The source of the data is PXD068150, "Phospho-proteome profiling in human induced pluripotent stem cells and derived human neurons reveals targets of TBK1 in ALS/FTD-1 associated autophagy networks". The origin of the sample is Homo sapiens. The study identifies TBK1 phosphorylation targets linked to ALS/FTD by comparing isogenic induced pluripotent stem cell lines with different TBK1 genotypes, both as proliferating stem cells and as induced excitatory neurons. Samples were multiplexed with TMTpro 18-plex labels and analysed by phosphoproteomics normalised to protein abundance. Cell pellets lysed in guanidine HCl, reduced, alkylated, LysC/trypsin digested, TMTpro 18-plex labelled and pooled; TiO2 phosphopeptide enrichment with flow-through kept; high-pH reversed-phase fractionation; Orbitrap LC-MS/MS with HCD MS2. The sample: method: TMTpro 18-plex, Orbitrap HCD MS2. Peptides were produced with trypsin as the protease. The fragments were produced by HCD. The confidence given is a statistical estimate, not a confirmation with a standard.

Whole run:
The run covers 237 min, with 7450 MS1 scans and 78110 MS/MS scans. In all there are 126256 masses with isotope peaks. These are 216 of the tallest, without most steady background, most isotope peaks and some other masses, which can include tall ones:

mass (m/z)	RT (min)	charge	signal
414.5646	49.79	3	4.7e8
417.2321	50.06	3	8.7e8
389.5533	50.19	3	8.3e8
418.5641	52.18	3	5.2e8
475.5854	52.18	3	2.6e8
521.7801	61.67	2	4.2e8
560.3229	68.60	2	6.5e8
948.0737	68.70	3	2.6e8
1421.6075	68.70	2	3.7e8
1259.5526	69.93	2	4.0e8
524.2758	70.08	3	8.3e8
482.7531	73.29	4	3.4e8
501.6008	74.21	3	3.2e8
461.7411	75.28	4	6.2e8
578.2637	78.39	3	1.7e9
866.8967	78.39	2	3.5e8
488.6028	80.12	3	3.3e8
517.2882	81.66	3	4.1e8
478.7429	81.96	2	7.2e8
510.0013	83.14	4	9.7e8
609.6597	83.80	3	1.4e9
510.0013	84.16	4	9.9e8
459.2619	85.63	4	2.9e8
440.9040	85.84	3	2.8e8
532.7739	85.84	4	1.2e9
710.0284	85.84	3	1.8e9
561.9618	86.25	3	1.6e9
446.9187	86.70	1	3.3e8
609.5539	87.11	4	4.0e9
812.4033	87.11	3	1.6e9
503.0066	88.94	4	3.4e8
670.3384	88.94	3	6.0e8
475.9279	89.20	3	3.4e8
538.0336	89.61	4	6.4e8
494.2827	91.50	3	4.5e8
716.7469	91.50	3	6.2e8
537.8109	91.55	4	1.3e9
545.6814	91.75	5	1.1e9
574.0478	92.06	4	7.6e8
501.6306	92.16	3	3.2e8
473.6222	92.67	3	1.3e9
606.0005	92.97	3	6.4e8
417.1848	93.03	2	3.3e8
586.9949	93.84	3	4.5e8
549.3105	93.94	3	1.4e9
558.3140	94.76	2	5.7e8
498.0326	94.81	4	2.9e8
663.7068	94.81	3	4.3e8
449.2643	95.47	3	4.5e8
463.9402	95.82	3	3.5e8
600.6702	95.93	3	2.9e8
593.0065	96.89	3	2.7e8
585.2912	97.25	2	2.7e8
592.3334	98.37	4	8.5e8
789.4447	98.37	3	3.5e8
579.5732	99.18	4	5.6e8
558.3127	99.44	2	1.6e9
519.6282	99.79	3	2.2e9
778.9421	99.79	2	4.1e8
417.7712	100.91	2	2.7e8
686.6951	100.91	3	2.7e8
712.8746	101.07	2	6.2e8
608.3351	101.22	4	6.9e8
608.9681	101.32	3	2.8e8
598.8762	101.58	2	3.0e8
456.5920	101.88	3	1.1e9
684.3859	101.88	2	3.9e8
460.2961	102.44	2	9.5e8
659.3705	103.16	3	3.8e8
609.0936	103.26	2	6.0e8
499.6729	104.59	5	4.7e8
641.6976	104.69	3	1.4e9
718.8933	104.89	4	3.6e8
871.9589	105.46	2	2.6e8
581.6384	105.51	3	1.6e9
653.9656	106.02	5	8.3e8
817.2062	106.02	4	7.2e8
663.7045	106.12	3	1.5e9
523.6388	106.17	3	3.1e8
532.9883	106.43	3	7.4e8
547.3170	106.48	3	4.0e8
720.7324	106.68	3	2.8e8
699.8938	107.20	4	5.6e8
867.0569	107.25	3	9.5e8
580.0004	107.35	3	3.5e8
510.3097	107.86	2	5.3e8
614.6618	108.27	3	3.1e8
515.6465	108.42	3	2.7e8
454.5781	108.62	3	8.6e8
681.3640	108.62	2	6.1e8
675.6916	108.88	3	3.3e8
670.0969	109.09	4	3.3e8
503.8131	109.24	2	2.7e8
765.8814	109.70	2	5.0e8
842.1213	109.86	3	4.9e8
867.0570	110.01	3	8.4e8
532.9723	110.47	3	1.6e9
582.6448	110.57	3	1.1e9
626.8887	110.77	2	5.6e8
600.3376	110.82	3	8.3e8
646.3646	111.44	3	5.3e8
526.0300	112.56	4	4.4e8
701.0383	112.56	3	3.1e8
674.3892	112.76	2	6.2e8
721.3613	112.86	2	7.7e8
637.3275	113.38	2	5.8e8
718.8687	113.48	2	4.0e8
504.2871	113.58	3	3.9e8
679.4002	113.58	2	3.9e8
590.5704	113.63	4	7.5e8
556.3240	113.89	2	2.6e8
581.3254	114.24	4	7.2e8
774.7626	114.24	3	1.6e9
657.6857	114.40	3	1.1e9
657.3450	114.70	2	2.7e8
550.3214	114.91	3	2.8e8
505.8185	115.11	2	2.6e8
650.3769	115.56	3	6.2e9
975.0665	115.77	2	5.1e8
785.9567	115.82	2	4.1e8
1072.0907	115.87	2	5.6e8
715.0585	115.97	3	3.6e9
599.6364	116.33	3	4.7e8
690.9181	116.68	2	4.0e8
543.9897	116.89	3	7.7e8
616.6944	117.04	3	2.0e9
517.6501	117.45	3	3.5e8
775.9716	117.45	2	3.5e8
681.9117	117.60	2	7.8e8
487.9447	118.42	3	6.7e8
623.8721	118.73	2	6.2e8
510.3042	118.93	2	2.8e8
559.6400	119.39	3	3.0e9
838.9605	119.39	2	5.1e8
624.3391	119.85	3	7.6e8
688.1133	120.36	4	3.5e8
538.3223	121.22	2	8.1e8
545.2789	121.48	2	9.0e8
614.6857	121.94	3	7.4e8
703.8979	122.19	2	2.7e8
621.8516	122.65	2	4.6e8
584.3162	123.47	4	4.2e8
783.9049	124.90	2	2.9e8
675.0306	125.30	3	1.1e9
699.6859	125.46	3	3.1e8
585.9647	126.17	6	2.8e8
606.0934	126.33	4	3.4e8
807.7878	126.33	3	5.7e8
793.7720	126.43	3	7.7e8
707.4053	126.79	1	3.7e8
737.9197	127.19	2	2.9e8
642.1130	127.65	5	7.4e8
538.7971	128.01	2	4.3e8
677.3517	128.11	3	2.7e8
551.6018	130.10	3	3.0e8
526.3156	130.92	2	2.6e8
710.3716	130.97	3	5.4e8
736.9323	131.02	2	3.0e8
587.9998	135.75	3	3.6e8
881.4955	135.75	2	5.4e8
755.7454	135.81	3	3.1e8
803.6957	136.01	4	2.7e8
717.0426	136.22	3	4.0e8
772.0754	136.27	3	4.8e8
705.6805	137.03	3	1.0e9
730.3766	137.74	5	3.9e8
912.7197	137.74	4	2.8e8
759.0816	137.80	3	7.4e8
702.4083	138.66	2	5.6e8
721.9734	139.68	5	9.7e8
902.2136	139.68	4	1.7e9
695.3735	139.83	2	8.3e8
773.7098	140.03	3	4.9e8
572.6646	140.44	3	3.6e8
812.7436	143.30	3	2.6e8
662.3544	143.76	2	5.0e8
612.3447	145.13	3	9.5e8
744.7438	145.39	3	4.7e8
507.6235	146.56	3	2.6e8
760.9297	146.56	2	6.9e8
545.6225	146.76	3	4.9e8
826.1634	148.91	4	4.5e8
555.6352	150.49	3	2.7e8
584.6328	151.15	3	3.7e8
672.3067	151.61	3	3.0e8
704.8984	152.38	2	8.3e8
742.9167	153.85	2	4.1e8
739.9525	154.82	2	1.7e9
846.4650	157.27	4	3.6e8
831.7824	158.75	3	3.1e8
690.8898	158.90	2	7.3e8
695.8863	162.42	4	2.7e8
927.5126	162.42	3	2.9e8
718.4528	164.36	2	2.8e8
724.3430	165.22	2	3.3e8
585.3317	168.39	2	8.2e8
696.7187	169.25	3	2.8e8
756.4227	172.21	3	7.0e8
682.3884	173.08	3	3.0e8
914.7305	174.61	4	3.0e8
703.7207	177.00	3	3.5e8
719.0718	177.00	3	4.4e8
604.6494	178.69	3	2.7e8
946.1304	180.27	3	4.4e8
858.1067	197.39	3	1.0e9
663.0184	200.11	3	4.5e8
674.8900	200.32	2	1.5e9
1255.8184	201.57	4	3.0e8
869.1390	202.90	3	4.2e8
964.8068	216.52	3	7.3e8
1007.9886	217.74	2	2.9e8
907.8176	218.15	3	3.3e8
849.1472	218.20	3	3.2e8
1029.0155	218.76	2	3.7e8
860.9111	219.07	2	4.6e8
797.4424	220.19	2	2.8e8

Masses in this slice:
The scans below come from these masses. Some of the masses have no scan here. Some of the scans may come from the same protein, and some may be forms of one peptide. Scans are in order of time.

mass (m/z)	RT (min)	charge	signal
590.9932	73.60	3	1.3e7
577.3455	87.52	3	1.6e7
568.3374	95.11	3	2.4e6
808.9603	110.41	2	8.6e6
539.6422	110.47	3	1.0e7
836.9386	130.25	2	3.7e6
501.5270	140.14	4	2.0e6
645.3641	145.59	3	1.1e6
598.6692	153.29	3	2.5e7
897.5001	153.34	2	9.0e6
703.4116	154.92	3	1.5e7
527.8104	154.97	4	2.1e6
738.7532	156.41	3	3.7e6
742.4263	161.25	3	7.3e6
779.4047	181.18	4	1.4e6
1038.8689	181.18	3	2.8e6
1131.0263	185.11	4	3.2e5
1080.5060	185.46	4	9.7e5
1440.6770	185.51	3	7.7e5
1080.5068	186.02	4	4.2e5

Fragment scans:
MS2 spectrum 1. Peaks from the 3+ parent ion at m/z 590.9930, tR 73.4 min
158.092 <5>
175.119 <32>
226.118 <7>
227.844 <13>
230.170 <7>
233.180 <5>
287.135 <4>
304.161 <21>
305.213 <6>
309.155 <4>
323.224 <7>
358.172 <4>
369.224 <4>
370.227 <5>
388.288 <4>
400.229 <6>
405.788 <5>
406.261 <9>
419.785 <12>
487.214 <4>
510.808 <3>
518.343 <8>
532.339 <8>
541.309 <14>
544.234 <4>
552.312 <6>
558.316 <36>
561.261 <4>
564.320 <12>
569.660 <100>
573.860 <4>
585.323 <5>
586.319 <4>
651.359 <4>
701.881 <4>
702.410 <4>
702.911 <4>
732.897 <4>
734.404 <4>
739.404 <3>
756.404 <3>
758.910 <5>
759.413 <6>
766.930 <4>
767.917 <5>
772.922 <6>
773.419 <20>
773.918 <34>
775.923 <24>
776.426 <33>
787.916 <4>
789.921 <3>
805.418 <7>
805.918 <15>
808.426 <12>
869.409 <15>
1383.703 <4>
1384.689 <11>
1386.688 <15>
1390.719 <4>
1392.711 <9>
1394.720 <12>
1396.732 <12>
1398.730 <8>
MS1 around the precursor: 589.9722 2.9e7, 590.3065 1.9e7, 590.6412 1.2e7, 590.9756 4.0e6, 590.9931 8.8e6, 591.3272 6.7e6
Best candidate: [TMTpro]-TK[TMTpro]PQM[Oxidation]QEER (very high, 99%)
Source protein: U5 small nuclear ribonucleoprotein 200 kDa helicase (SNRNP200, O75643)
Fragment matches: 158.092 y1-NH3; 175.119 y1; 287.135 y2-NH3; 304.161 y2; 305.213 cleaved tag; 406.261 b1; 419.785 b2++; 532.339 b4++; 544.234 y4-NH3; 561.261 y4; 569.660 prec-CH4SO+++; 585.323 prec-NH3+++; 734.404 b7++; 789.921 b8-H2O++; 869.409 y7-CH4SO

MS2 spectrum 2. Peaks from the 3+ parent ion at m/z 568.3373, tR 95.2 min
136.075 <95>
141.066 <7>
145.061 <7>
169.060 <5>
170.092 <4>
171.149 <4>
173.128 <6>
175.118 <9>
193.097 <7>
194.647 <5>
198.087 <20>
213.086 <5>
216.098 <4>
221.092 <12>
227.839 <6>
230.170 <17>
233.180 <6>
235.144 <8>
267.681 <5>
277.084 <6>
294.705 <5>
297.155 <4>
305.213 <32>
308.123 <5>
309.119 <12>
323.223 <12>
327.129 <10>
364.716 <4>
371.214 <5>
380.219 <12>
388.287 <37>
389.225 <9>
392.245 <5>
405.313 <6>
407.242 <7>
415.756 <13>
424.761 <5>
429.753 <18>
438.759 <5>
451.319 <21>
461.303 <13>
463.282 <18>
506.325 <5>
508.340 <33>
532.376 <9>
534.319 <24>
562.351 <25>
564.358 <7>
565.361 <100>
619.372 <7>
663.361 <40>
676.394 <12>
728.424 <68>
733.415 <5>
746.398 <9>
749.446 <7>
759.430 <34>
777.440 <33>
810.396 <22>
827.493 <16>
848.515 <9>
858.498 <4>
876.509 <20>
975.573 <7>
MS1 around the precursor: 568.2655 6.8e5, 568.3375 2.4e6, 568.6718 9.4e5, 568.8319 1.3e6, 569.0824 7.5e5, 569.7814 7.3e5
Best candidate: K[TMTpro]EGGTVVYGGK[TMTpro] (high, 95%)
Source protein: Alpha-aminoadipic semialdehyde dehydrogenase (ALDH7A1, P49419)
Fragment matches: 136.075 imm(Y); 193.097 internal-YG-CO; 198.087 internal-GGT-H2O; 216.098 internal-GGT; 221.092 internal-YG; 305.213 cleaved tag; 364.716 y4++; 380.219 b5-H2O++; 389.225 b5++; 405.313 a1; 429.753 b6-H2O++; 438.759 b6++; 451.319 y1; 508.340 y2; 562.351 b2; 565.361 y3; 619.372 b3; 676.394 b4; 728.424 y4; 749.446 a5; 759.430 b5-H2O; 777.440 b5; 827.493 y5; 848.515 a6; 858.498 b6-H2O; 876.509 b6; 975.573 b7

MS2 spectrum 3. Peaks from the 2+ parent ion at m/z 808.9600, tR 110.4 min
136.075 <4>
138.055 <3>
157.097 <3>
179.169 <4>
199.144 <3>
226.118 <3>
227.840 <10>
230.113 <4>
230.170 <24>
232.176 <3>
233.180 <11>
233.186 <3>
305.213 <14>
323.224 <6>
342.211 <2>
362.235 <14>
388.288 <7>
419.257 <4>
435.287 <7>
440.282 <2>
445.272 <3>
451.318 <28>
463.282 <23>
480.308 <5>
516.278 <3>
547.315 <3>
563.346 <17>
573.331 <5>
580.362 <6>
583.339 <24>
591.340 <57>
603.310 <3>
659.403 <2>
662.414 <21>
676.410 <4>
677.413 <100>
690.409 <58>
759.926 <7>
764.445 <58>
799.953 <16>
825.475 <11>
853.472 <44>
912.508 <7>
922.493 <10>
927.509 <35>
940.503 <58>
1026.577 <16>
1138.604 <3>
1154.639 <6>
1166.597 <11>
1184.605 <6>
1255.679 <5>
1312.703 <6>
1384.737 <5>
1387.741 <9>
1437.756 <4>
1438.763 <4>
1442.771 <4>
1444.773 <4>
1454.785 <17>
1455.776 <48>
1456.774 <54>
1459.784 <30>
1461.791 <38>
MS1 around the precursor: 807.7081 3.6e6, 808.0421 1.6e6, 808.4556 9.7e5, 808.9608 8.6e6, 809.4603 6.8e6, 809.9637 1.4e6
Best candidate: [TMTpro]-GTQVYSPEK[TMTpro] (very high, 99%)
Source protein: U5 small nuclear ribonucleoprotein 200 kDa helicase (SNRNP200, O75643)
Fragment matches: 136.075 imm(Y); 230.113 internal-TQ; 305.213 cleaved tag; 362.235 b1; 435.287 a2; 445.272 b2-H2O; 451.318 y1; 463.282 b2; 563.346 a3; 573.331 b3-H2O; 580.362 y2; 591.340 b3; 659.403 y3-H2O; 662.414 a4; 677.413 y3; 690.409 b4; 764.445 y4; 799.953 prec-H2O++; 825.475 a5; 853.472 b5; 912.508 a6; 922.493 b6-H2O; 927.509 y5; 940.503 b6; 1026.577 y6; 1138.604 a8; 1154.639 y7; 1166.597 b8; 1255.679 y8

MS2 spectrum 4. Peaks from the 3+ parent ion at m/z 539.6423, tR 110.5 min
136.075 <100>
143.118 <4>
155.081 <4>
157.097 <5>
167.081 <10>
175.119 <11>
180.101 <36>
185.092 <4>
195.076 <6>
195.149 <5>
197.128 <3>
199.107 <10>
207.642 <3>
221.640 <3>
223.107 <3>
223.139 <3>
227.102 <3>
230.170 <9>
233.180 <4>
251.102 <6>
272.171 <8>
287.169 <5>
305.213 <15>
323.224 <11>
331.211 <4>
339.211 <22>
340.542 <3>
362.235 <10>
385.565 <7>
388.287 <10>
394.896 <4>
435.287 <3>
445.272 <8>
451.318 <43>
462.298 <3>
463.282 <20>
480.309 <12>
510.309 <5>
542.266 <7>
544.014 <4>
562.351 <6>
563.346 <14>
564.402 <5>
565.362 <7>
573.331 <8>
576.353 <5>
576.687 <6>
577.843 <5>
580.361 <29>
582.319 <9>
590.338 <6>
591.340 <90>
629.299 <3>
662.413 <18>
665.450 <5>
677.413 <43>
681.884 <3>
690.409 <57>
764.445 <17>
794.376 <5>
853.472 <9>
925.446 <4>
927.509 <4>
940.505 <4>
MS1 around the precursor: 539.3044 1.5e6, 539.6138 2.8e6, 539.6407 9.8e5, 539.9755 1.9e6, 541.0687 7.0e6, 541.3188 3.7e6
The same neutral mass as scan 3, in a different charge state and at about the same time. Shared peaks include scan 3's b4, b5, b6, y1, y2, y3, y4 and y5.
Best candidate: [TMTpro]-GTQVYSPEK[TMTpro] (very high, 99%)
Source protein: U5 small nuclear ribonucleoprotein 200 kDa helicase (SNRNP200, O75643)
Fragment matches: 136.075 imm(Y); 157.097 internal-SP-CO; 167.081 internal-SP-H2O; 185.092 internal-SP; 199.107 internal-PE-CO; 223.107 internal-YS-CO; 227.102 internal-PE; 251.102 internal-YS; 305.213 cleaved tag; 339.211 y3++; 362.235 b1; 435.287 a2; 445.272 b2-H2O; 451.318 y1; 463.282 b2; 562.351 y2-H2O; 563.346 a3; 573.331 b3-H2O; 580.361 y2; 591.340 b3; 662.413 a4; 677.413 y3; 690.409 b4; 764.445 y4; 853.472 b5; 927.509 y5; 940.505 b6

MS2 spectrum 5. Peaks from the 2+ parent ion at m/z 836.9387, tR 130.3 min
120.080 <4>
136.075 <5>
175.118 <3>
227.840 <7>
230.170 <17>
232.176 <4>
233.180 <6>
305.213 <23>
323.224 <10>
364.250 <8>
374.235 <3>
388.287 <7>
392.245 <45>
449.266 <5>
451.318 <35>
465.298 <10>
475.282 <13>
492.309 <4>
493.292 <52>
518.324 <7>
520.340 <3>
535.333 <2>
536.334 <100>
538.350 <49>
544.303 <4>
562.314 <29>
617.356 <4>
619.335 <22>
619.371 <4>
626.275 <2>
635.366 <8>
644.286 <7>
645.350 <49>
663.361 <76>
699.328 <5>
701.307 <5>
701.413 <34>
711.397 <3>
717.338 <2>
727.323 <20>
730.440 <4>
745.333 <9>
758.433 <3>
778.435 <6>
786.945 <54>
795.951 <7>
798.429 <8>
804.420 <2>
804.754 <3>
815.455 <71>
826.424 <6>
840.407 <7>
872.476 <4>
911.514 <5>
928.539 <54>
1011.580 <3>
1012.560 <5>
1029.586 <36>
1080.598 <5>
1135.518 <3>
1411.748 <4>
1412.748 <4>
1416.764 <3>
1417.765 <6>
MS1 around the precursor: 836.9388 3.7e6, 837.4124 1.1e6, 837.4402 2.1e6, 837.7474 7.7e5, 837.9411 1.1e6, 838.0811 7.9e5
Best candidate: [TMTpro]-STC[Trioxidation]TINYSK[TMTpro] (high, 90%)
Source protein: Alpha-aminoadipic semialdehyde dehydrogenase (ALDH7A1, P49419)
Fragment matches: 136.075 imm(Y); 305.213 cleaved tag; 364.250 a1; 392.245 b1; 451.318 y1; 465.298 a2; 475.282 b2-H2O; 493.292 b2; 520.340 y2-H2O; 538.350 y2; 626.275 b3-H2O; 644.286 b3; 701.413 y3; 717.338 a4; 727.323 b4-H2O; 745.333 b4; 798.429 y4-NH3; 815.455 y4; 840.407 b5-H2O; 911.514 y5-NH3; 928.539 y5; 1011.580 y6-H2O; 1012.560 y6-NH3; 1029.586 y6; 1135.518 b7

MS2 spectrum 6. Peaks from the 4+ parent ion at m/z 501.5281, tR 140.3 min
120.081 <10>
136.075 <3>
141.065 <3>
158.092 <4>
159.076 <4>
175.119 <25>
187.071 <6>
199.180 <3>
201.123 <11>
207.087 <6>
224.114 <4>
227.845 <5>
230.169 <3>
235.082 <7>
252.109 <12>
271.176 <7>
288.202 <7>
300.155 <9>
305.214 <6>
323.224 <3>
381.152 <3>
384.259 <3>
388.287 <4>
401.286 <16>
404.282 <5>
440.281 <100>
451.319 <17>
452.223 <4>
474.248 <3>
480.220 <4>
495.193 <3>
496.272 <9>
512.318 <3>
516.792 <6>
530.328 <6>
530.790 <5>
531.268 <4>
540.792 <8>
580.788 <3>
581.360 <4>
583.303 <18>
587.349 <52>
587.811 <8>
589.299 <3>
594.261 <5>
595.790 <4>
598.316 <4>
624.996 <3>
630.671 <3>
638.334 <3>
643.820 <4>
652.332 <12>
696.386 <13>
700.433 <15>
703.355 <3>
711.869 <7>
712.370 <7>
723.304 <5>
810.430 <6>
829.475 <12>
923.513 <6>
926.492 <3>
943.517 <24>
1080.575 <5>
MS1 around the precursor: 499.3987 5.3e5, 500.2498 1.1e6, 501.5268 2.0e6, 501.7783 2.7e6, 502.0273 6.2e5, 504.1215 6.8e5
Best candidate: [TMTpro]-LYDLNHNEIGELIR (very high, 98%)
Source protein: U5 small nuclear ribonucleoprotein 200 kDa helicase (SNRNP200, O75643)
Fragment matches: 136.075 imm(Y); 158.092 y1-NH3; 159.076 internal-GE-CO; 175.119 y1; 187.071 internal-GE; 224.114 internal-NH-CO; 252.109 internal-NH; 271.176 y2-NH3; 288.202 y2; 300.155 internal-EIG; 305.214 cleaved tag; 381.152 internal-HNE; 384.259 y3-NH3; 401.286 y3; 480.220 internal-DLNH; 495.193 internal-NHNE; 512.318 y4-H2O; 530.328 y4; 530.790 b6++; 540.792 y9++; 581.360 b2; 587.349 y5; 587.811 b7++; 589.299 y10-NH3++; 643.820 b8-NH3++; 652.332 b8++; 696.386 b3; 700.433 y6; 703.355 y12-NH3++; 711.869 y12++; 712.370 y12++ iso1; 829.475 y7; 923.513 b5; 926.492 y8-NH3; 943.517 y8; 1080.575 y9

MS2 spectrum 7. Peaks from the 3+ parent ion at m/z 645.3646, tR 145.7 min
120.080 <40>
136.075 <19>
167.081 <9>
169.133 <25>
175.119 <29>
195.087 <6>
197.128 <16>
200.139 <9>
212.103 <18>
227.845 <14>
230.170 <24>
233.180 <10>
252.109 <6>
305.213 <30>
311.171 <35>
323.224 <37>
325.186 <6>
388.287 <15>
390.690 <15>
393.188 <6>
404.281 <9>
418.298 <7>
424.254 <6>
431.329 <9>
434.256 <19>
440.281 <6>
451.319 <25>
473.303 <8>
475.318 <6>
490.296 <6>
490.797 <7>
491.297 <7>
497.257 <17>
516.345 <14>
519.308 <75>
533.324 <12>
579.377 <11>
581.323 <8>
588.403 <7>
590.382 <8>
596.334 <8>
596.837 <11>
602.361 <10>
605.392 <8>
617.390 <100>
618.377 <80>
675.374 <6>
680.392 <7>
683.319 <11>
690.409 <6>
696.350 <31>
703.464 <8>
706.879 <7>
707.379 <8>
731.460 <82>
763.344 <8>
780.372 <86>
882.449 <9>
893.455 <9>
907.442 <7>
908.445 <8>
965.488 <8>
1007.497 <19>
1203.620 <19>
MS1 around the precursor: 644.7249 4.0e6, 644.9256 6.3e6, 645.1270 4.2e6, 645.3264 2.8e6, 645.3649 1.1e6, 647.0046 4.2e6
Best candidate: [TMTpro]-VDVIPVNLPGEHGQR (very high, 99%)
Source protein: Fibronectin (FN1, P02751)
Fragment matches: 175.119 y1; 305.213 cleaved tag; 311.171 internal-PVN; 325.186 internal-NLP; 390.690 y7++; 404.281 b1; 424.254 internal-IPVN; 497.257 y4; 519.308 b2; 590.382 a3; 618.377 b3; 683.319 y6; 703.464 a4; 731.460 b4; 763.344 y7-NH3; 780.372 y7; 893.455 y8; 1007.497 y9; 1203.620 y11

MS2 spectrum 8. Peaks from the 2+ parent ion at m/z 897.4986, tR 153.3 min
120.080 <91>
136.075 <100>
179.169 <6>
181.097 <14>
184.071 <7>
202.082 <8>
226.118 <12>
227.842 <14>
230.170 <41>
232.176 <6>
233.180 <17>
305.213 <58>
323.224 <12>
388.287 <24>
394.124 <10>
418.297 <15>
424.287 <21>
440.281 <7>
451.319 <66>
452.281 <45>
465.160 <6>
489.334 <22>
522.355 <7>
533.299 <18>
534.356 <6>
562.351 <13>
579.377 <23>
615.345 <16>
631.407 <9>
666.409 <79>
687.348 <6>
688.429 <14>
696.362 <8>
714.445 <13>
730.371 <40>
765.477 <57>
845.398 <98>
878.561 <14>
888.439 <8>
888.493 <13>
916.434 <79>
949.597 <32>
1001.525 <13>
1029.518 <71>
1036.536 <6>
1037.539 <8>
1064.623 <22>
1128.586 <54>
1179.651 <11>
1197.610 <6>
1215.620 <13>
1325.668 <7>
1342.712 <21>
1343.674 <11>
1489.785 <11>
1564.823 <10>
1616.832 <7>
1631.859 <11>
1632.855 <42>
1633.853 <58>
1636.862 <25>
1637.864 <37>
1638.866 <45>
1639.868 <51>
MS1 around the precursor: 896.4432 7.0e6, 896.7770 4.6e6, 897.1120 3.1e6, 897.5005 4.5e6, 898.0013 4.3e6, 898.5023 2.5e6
Best candidate: [TMTpro]-FYDDAIVSQK[TMTpro] (very high, 99%)
Source protein: U5 small nuclear ribonucleoprotein 200 kDa helicase (SNRNP200, O75643)
Fragment matches: 120.080 imm(F); 136.075 imm(Y); 305.213 cleaved tag; 394.124 internal-YDD; 424.287 a1; 451.319 y1; 452.281 b1; 465.160 internal-YDDA; 562.351 y2-NH3; 579.377 y2; 615.345 b2; 666.409 y3; 730.371 b3; 765.477 y4; 845.398 b4; 878.561 y5; 888.439 a5; 888.493 prec-H2O++; 916.434 b5; 949.597 y6; 1001.525 a6; 1029.518 b6; 1064.623 y7; 1128.586 b7; 1179.651 y8; 1197.610 b8-H2O; 1215.620 b8; 1325.668 b9-H2O; 1342.712 y9; 1343.674 b9

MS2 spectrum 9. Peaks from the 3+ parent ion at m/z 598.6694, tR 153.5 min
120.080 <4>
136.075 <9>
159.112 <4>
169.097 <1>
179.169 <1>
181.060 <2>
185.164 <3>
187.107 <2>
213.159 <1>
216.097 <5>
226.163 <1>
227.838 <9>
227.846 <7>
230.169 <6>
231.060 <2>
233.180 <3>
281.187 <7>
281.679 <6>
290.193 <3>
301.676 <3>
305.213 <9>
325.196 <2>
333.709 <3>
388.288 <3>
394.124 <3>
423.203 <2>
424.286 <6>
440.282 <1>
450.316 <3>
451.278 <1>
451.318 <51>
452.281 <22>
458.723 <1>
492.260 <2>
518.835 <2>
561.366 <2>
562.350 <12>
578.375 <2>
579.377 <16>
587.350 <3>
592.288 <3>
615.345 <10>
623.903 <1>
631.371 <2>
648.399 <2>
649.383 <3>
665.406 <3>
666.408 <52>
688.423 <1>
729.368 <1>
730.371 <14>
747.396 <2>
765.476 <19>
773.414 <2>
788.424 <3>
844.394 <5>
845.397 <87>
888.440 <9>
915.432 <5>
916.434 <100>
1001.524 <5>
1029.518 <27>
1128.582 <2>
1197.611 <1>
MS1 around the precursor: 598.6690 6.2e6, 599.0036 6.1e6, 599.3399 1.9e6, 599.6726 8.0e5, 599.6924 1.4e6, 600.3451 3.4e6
The same neutral mass as scan 8, at another charge and at about the same time. The peaks in common include that scan's b4, b5, b6, b7, y1, y2, y3 and y4.
Best candidate: [TMTpro]-FYDDAIVSQK[TMTpro] (very high, 99%)
Source protein: U5 small nuclear ribonucleoprotein 200 kDa helicase (SNRNP200, O75643)
Fragment matches: 120.080 imm(F); 136.075 imm(Y); 159.112 internal-VS-CO; 169.097 internal-VS-H2O; 185.164 internal-IV-CO; 187.107 internal-VS; 213.159 internal-IV; 216.097 internal-SQ; 226.163 y1++; 231.060 internal-DD; 281.679 y2-NH3++; 290.193 y2++; 305.213 cleaved tag; 325.196 y3-NH3++; 333.709 y3++; 394.124 internal-YDD; 424.286 a1; 451.318 y1; 452.281 b1; 561.366 y2-H2O; 562.350 y2-NH3; 579.377 y2; 587.350 a2; 615.345 b2; 648.399 y3-H2O; 649.383 y3-NH3; 666.408 y3; 730.371 b3; 765.476 y4; 845.397 b4; 888.440 a5; 916.434 b5; 1001.524 a6; 1029.518 b6; 1128.582 b7; 1197.611 b8-H2O

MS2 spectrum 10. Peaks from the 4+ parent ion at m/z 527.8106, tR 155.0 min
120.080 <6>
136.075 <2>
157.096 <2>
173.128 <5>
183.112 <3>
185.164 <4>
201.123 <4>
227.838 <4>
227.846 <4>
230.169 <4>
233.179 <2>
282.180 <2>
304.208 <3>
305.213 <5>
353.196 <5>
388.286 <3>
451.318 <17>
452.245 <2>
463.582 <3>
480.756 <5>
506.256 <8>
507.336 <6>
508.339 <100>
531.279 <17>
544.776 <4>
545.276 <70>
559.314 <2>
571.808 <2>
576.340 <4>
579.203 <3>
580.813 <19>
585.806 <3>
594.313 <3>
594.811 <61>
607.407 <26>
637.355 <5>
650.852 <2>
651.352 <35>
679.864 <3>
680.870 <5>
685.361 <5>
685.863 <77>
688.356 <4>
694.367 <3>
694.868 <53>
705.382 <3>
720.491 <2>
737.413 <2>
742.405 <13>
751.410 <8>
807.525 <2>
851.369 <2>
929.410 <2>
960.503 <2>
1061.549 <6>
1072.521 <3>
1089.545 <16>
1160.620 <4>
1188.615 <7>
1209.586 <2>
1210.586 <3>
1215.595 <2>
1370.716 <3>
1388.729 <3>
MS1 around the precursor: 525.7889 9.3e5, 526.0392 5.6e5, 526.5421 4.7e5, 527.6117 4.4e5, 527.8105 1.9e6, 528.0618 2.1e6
Best candidate: [TMTpro]-RDEPTGEVLSLVGK[TMTpro] (very high, 99%)
Source protein: U5 small nuclear ribonucleoprotein 200 kDa helicase (SNRNP200, O75643)
Fragment matches: 157.096 internal-VG; 173.128 internal-LS-CO; 183.112 internal-LS-H2O; 201.123 internal-LS; 304.208 y3++; 305.213 cleaved tag; 353.196 b3++; 451.318 y1; 452.245 b5++; 480.756 b6++; 508.339 y2; 545.276 b7++; 559.314 b2-NH3; 576.340 b2; 585.806 b8-H2O++; 594.811 b8++; 607.407 y3; 651.352 b9++; 685.863 b10-H2O++; 688.356 b3-NH3; 694.868 b10++; 705.382 b3; 720.491 y4; 742.405 b11-H2O++; 751.410 b11++; 807.525 y5; 960.503 b6; 1061.549 a7; 1072.521 b7-NH3; 1089.545 b7; 1160.620 a8; 1188.615 b8; 1370.716 b10-H2O; 1388.729 b10

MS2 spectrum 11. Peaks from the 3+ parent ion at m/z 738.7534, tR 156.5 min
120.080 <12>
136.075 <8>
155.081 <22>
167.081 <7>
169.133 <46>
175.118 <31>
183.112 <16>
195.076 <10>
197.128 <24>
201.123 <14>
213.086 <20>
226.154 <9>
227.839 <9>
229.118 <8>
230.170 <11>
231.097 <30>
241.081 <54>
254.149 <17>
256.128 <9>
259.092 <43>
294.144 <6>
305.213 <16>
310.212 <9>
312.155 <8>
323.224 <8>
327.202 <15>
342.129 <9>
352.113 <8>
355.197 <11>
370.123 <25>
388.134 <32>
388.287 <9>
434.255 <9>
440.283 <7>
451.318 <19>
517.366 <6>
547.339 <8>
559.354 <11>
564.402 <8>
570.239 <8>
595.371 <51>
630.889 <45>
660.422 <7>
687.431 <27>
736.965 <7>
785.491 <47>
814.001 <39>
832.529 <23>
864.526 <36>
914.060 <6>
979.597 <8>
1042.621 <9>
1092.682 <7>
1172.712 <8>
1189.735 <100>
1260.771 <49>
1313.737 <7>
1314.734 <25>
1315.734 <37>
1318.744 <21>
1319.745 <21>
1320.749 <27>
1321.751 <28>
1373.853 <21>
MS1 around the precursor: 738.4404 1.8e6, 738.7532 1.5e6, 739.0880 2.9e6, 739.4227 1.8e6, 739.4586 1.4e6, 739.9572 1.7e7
Best candidate: EEEVTGPVIAPLFPQK[TMTpro]R (very high, 99%)
Source protein: U5 small nuclear ribonucleoprotein 200 kDa helicase (SNRNP200, O75643)
Fragment matches: 120.080 imm(F); 155.081 internal-GP; 169.133 internal-PV-CO; 175.118 y1; 183.112 internal-VT-H2O; 197.128 internal-PV; 201.123 internal-VT; 229.118 internal-EV; 231.097 a2; 241.081 b2-H2O; 254.149 internal-GPV; 256.128 internal-TGP; 259.092 b2; 305.213 cleaved tag; 310.212 internal-PVI; 355.197 internal-VTGP; 370.123 b3-H2O; 388.134 b3; 570.239 b5-H2O; 595.371 y7++; 630.889 y8++; 687.431 y9++; 736.965 y10++; 785.491 y11++; 814.001 y12++; 832.529 y4; 864.526 y13++; 914.060 y14++; 979.597 y5; 1092.682 y6; 1172.712 y7-NH3; 1189.735 y7; 1260.771 y8; 1373.853 y9

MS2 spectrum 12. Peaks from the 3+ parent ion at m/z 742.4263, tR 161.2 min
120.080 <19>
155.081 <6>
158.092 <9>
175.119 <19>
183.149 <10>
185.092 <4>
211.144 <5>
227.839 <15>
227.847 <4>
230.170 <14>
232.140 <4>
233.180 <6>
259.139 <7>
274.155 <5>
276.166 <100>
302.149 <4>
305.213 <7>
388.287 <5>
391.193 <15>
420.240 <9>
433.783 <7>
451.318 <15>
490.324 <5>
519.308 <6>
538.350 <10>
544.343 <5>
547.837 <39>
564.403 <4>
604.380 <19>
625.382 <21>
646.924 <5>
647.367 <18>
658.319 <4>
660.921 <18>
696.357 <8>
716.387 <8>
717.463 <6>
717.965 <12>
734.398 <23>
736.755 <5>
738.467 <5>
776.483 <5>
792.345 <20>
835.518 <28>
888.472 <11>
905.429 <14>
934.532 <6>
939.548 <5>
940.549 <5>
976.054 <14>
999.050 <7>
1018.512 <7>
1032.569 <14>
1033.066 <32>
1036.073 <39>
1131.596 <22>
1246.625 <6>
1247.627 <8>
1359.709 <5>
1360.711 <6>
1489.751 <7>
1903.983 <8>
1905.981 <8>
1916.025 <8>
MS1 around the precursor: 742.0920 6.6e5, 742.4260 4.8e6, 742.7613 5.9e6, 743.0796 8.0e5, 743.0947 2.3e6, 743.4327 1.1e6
Best candidate: [TMTpro]-K[TMTpro]EIDLLLGQTDDTR (very high, 99%)
Source protein: U5 small nuclear ribonucleoprotein 200 kDa helicase (SNRNP200, O75643)
Fragment matches: 158.092 y1-NH3; 175.119 y1; 259.139 y2-NH3; 276.166 y2; 305.213 cleaved tag; 391.193 y3; 433.783 b2++; 490.324 b3++; 547.837 b4++; 604.380 b5++; 660.921 b6++; 717.463 b7++; 736.755 prec-NH3+++; 792.345 y7; 905.429 y8; 1018.512 y9; 1131.596 y10; 1246.625 y11; 1247.627 y11 iso1; 1359.709 y12; 1360.711 y12 iso1
Another precursor seems to contribute: [TMTpro]-DVQSPGFLNEPLSSK[TMTpro] [z=3] - 451.318 y1; 519.308 b2; 538.350 y2; 625.382 y3; 647.367 b3; 734.398 b4; 738.467 y4; 835.518 y5; 888.472 b6

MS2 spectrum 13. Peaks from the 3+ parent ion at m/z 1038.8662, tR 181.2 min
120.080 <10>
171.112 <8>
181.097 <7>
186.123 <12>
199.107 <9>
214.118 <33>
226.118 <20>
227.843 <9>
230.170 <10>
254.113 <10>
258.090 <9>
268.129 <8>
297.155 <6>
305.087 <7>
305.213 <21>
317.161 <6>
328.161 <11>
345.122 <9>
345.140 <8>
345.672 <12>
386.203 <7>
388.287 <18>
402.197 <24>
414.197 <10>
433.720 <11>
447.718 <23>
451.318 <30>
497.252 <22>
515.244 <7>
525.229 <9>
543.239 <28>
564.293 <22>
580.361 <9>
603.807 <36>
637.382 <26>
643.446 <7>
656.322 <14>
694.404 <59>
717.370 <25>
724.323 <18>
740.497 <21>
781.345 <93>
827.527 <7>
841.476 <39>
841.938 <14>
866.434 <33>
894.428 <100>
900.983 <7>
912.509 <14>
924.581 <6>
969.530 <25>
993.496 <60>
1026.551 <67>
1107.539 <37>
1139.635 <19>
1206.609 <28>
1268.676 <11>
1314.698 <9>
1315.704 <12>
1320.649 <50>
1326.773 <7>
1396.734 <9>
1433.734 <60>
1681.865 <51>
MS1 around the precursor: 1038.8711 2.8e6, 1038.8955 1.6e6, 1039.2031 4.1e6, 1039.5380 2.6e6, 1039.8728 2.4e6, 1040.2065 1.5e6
Best candidate: [TMTpro]-GSDC[Carbamidomethyl]GIVNVNIPTSGAEIGGAFGGEK[TMTpro] (high, 90%)
Source protein: Alpha-aminoadipic semialdehyde dehydrogenase (ALDH7A1, P49419)
Fragment matches: 120.080 imm(F); 171.112 internal-GI; 181.097 internal-PT-H2O; 186.123 internal-VN-CO; 199.107 internal-PT; 214.118 internal-VN; 305.213 cleaved tag; 328.161 internal-NVN; 345.140 internal-SGAE; 414.197 internal-PTSGA; 451.318 y1; 543.239 internal-PTSGAE; 564.293 b3; 580.361 y2; 637.382 y3; 694.404 y4; 724.323 b4; 781.345 b5; 841.476 y5; 866.434 a6; 894.428 b6; 912.509 y6; 969.530 y7; 993.496 b7; 1026.551 y8; 1107.539 b8; 1139.635 y9; 1206.609 b9; 1268.676 y10; 1320.649 b10; 1396.734 y12; 1433.734 b11; 1681.865 y15

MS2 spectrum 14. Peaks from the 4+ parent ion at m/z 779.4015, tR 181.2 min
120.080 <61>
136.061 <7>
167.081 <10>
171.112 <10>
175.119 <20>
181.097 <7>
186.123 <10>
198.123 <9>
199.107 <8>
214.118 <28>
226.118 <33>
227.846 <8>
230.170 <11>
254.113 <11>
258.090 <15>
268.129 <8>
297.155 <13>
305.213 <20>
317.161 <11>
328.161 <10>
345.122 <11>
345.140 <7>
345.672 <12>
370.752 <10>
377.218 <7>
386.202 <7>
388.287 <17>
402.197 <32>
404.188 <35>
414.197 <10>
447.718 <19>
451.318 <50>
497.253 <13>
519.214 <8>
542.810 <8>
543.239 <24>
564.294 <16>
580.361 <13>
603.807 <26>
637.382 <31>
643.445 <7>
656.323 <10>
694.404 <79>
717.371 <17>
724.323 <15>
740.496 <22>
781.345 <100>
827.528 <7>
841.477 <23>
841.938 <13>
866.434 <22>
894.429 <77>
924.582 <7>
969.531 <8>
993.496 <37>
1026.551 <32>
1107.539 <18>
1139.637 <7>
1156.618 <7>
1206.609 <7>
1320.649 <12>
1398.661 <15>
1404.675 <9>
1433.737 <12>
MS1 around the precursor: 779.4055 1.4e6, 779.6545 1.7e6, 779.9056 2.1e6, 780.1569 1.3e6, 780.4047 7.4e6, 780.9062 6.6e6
Same neutral mass as scan 13, at another charge and at about the same time. The peaks in common include that scan's y1, y2, y3, y4, y5, y7, y8 and y9.
Best candidate: [TMTpro]-GSDC[Carbamidomethyl]GIVNVNIPTSGAEIGGAFGGEK[TMTpro] (high, 90%)
Source protein: Alpha-aminoadipic semialdehyde dehydrogenase (ALDH7A1, P49419)
Fragment matches: 120.080 imm(F); 171.112 internal-GI; 181.097 internal-PT-H2O; 186.123 internal-VN-CO; 199.107 internal-PT; 214.118 internal-VN; 305.213 cleaved tag; 328.161 internal-NVN; 345.140 internal-SGAE; 414.197 internal-PTSGA; 451.318 y1; 543.239 internal-PTSGAE; 564.294 b3; 580.361 y2; 637.382 y3; 694.404 y4; 724.323 b4; 781.345 b5; 841.477 y5; 866.434 a6; 894.429 b6; 969.531 y7; 993.496 b7; 1026.551 y8; 1107.539 b8; 1139.637 y9; 1206.609 b9; 1320.649 b10; 1433.737 b11

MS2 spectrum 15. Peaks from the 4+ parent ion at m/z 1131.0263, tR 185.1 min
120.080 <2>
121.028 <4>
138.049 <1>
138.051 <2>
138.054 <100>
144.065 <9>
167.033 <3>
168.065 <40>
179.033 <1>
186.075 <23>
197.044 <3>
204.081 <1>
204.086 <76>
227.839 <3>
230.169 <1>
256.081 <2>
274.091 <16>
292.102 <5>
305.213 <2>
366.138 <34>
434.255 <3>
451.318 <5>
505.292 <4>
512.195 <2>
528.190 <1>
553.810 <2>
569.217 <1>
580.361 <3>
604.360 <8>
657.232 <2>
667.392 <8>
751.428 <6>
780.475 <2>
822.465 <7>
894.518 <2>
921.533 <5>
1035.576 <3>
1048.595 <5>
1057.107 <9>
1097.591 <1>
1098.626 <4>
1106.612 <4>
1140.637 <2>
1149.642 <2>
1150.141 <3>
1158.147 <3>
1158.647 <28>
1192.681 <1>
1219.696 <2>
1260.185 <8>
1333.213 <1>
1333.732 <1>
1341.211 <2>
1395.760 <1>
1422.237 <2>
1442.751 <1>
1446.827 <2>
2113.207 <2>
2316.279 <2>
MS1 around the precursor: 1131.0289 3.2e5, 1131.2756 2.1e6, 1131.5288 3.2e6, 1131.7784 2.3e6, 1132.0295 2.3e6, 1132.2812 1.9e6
Best candidate: [TMTpro]-EAVFAVNALNISEK[TMTpro], glycosylated (about 2408 Da of glycan, composition uncertain) (high, 90%)
Source protein: Semaphorin-4D (SEMA4D, Q92854)
Fragment matches: 120.080 imm(F); 138.054 HexNAc fragment oxonium; 144.065 HexNAc fragment oxonium; 168.065 HexNAc-2H2O oxonium; 186.075 HexNAc-H2O oxonium; 204.086 HexNAc oxonium; 274.091 NeuAc-H2O oxonium; 292.102 NeuAc oxonium; 305.213 cleaved tag; 366.138 HexHexNAc oxonium; 434.255 b1; 451.318 y1; 505.292 b2; 528.190 Hex2HexNAc oxonium; 580.361 y2; 604.360 b3; 657.232 HexHexNAcNeuAc oxonium; 667.392 y3; 751.428 b4; 780.475 y4; 822.465 b5; 894.518 y5; 921.533 b6; 1035.576 b7; 1057.107 Y0++; 1106.612 b8; 1158.647 Y1++; 1192.681 y8; 1219.696 b9; 1260.185 Y2++; 1333.732 b10; 1341.211 Y3++; 1422.237 Y4++; 1446.827 b11; 2113.207 Y0; 2316.279 Y1

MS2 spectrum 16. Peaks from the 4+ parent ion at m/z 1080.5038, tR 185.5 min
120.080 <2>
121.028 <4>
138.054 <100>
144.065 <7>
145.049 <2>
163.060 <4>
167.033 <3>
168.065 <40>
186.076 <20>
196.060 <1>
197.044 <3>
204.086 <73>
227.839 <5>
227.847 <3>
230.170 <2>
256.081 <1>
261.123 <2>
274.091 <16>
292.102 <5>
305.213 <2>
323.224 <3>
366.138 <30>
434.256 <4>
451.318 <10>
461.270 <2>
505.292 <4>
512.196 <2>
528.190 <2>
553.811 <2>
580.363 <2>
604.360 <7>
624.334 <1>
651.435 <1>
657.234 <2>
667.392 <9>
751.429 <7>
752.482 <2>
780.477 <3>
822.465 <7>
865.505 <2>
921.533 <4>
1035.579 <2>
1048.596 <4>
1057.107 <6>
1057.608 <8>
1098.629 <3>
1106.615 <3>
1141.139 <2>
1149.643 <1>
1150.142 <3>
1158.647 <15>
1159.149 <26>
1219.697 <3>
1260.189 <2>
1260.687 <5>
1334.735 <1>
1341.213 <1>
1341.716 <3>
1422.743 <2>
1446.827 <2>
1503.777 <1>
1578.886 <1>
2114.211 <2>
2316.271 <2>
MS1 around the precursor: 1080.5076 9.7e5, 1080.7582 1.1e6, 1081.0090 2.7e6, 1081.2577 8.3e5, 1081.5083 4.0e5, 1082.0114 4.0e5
Best candidate: [TMTpro]-EAVFAVNALNISEK[TMTpro] plus an N-glycan near 2206 Da; its composition is open (high, 90%)
Source protein: Semaphorin-4D (SEMA4D, Q92854)
Fragment matches: 120.080 imm(F); 138.054 HexNAc fragment oxonium; 144.065 HexNAc fragment oxonium; 168.065 HexNAc-2H2O oxonium; 186.076 HexNAc-H2O oxonium; 204.086 HexNAc oxonium; 274.091 NeuAc-H2O oxonium; 292.102 NeuAc oxonium; 305.213 cleaved tag; 366.138 HexHexNAc oxonium; 434.256 b1; 451.318 y1; 505.292 b2; 512.196 HexHexNAcFuc oxonium; 528.190 Hex2HexNAc oxonium; 580.363 y2; 604.360 b3; 657.234 HexHexNAcNeuAc oxonium; 667.392 y3; 751.429 b4; 780.477 y4; 822.465 b5; 921.533 b6; 1035.579 b7; 1057.107 Y0++; 1057.608 Y0++ iso1; 1106.615 b8; 1158.647 Y1++; 1159.149 Y1++ iso1; 1219.697 b9; 1260.189 Y2++; 1260.687 Y2++ iso1; 1341.213 Y3++; 1341.716 Y3++ iso1; 1446.827 b11; 2316.271 Y1

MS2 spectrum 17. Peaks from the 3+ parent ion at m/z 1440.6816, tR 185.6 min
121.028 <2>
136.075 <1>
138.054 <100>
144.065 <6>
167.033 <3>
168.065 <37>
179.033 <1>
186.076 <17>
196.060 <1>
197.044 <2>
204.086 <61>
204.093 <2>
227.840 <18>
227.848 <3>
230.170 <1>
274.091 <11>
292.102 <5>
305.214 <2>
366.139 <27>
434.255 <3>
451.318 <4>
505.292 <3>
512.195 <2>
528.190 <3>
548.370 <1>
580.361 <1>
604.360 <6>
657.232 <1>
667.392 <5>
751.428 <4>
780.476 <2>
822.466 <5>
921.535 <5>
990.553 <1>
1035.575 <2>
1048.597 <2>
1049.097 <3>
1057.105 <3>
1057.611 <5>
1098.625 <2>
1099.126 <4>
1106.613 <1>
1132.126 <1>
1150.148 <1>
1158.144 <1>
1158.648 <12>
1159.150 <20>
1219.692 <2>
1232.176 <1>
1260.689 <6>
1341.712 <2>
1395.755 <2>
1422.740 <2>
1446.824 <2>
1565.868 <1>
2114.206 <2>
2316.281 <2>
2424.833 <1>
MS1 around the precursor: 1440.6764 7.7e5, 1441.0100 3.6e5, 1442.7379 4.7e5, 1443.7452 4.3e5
Best candidate: [TMTpro]-EAVFAVNALNISEK[TMTpro] plus an N-glycan near 2206 Da; its composition is open, taking the precursor as the M+1 isotope peak (high, 90%)
Source protein: Semaphorin-4D (SEMA4D, Q92854)
Fragment matches: 138.054 HexNAc fragment oxonium; 144.065 HexNAc fragment oxonium; 168.065 HexNAc-2H2O oxonium; 186.076 HexNAc-H2O oxonium; 204.086 HexNAc oxonium; 274.091 NeuAc-H2O oxonium; 292.102 NeuAc oxonium; 305.214 cleaved tag; 366.139 HexHexNAc oxonium; 434.255 b1; 451.318 y1; 505.292 b2; 512.195 HexHexNAcFuc oxonium; 528.190 Hex2HexNAc oxonium; 580.361 y2; 604.360 b3; 657.232 HexHexNAcNeuAc oxonium; 667.392 y3; 751.428 b4; 780.476 y4; 822.466 b5; 921.535 b6; 1035.575 b7; 1057.105 Y0++; 1057.611 Y0++ iso1; 1106.613 b8; 1158.648 Y1++; 1159.150 Y1++ iso1; 1219.692 b9; 1446.824 b11; 2316.281 Y1

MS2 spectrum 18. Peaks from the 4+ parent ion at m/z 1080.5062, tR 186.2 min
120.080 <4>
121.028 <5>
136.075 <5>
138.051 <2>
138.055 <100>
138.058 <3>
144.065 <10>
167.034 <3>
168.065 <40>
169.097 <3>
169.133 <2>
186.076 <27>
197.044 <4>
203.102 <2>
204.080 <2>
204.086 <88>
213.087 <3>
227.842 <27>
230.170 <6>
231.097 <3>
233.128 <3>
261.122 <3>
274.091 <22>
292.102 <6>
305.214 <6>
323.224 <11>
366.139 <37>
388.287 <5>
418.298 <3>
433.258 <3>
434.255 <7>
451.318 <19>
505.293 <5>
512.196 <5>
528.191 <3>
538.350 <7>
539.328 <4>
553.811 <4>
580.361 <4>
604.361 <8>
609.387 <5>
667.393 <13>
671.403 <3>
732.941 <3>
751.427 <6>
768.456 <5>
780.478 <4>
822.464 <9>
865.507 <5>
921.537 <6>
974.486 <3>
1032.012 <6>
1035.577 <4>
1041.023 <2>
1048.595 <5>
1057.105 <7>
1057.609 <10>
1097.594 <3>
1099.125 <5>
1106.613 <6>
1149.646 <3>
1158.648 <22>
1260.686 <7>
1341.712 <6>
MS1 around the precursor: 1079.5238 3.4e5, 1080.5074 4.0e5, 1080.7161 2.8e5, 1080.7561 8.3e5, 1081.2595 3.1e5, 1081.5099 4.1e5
Best candidate: [TMTpro]-EAVFAVNALNISEK[TMTpro] with an N-glycan of about 2206 Da, composition not settled (high, 90%)
Source protein: Semaphorin-4D (SEMA4D, Q92854)
Fragment matches: 120.080 imm(F); 138.055 HexNAc fragment oxonium; 144.065 HexNAc fragment oxonium; 168.065 HexNAc-2H2O oxonium; 186.076 HexNAc-H2O oxonium; 204.086 HexNAc oxonium; 274.091 NeuAc-H2O oxonium; 292.102 NeuAc oxonium; 305.214 cleaved tag; 366.139 HexHexNAc oxonium; 434.255 b1; 451.318 y1; 505.293 b2; 512.196 HexHexNAcFuc oxonium; 528.191 Hex2HexNAc oxonium; 580.361 y2; 604.361 b3; 667.393 y3; 751.427 b4; 780.478 y4; 822.464 b5; 921.537 b6; 1035.577 b7; 1057.105 Y0++; 1057.609 Y0++ iso1; 1106.613 b8; 1158.648 Y1++

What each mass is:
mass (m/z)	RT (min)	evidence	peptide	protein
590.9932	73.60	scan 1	[TMTpro]-TK[TMTpro]PQM[Oxidation]QEER	SNRNP200
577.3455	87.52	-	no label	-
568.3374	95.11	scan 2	K[TMTpro]EGGTVVYGGK[TMTpro]	ALDH7A1
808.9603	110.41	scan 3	[TMTpro]-GTQVYSPEK[TMTpro]	SNRNP200
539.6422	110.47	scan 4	[TMTpro]-GTQVYSPEK[TMTpro]	SNRNP200
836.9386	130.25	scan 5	[TMTpro]-STC[Trioxidation]TINYSK[TMTpro]	ALDH7A1
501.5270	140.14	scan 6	[TMTpro]-LYDLNHNEIGELIR	SNRNP200
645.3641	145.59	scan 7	[TMTpro]-VDVIPVNLPGEHGQR	FN1
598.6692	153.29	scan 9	[TMTpro]-FYDDAIVSQK[TMTpro]	SNRNP200
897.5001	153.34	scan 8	[TMTpro]-FYDDAIVSQK[TMTpro]	SNRNP200
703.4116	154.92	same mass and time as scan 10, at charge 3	[TMTpro]-RDEPTGEVLSLVGK[TMTpro]	SNRNP200
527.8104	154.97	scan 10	[TMTpro]-RDEPTGEVLSLVGK[TMTpro]	SNRNP200
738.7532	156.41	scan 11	EEEVTGPVIAPLFPQK[TMTpro]R	SNRNP200
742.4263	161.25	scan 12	[TMTpro]-K[TMTpro]EIDLLLGQTDDTR	SNRNP200
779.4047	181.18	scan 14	[TMTpro]-GSDC[Carbamidomethyl]GIVNVNIPTSGAEIGGAFGGEK[TMTpro]	ALDH7A1
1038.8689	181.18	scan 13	[TMTpro]-GSDC[Carbamidomethyl]GIVNVNIPTSGAEIGGAFGGEK[TMTpro]	ALDH7A1
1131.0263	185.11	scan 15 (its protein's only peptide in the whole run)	[TMTpro]-EAVFAVNALNISEK[TMTpro] carrying about 2408 Da of N-glycan of unsettled composition	SEMA4D (rests on one peptide)
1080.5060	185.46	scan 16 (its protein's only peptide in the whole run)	[TMTpro]-EAVFAVNALNISEK[TMTpro], glycosylated (about 2206 Da of glycan, composition uncertain)	SEMA4D (rests on one peptide)
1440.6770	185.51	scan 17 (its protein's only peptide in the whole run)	[TMTpro]-EAVFAVNALNISEK[TMTpro], glycosylated (about 2206 Da of glycan, composition uncertain), taking the precursor as the M+1 isotope peak	SEMA4D (rests on one peptide)
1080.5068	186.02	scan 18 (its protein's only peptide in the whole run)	[TMTpro]-EAVFAVNALNISEK[TMTpro] with an N-glycan of about 2206 Da, composition not settled	SEMA4D (rests on one peptide)

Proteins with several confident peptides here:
- Scans 1, 3, 4, 6, 8, 9, 10, 11 and 12: 7 peptides of U5 small nuclear ribonucleoprotein 200 kDa helicase (SNRNP200, O75643). These scans cover residues 33-46, 59-67, 155-168, 275-284, 830-838, 1153-1166 and 2044-2060 of its 2136 residues.
- Scans 2, 5, 13 and 14: 3 peptides of Alpha-aminoadipic semialdehyde dehydrogenase (ALDH7A1, P49419). These scans cover residues 390-400, 475-500 and 520-528 of its 539 residues.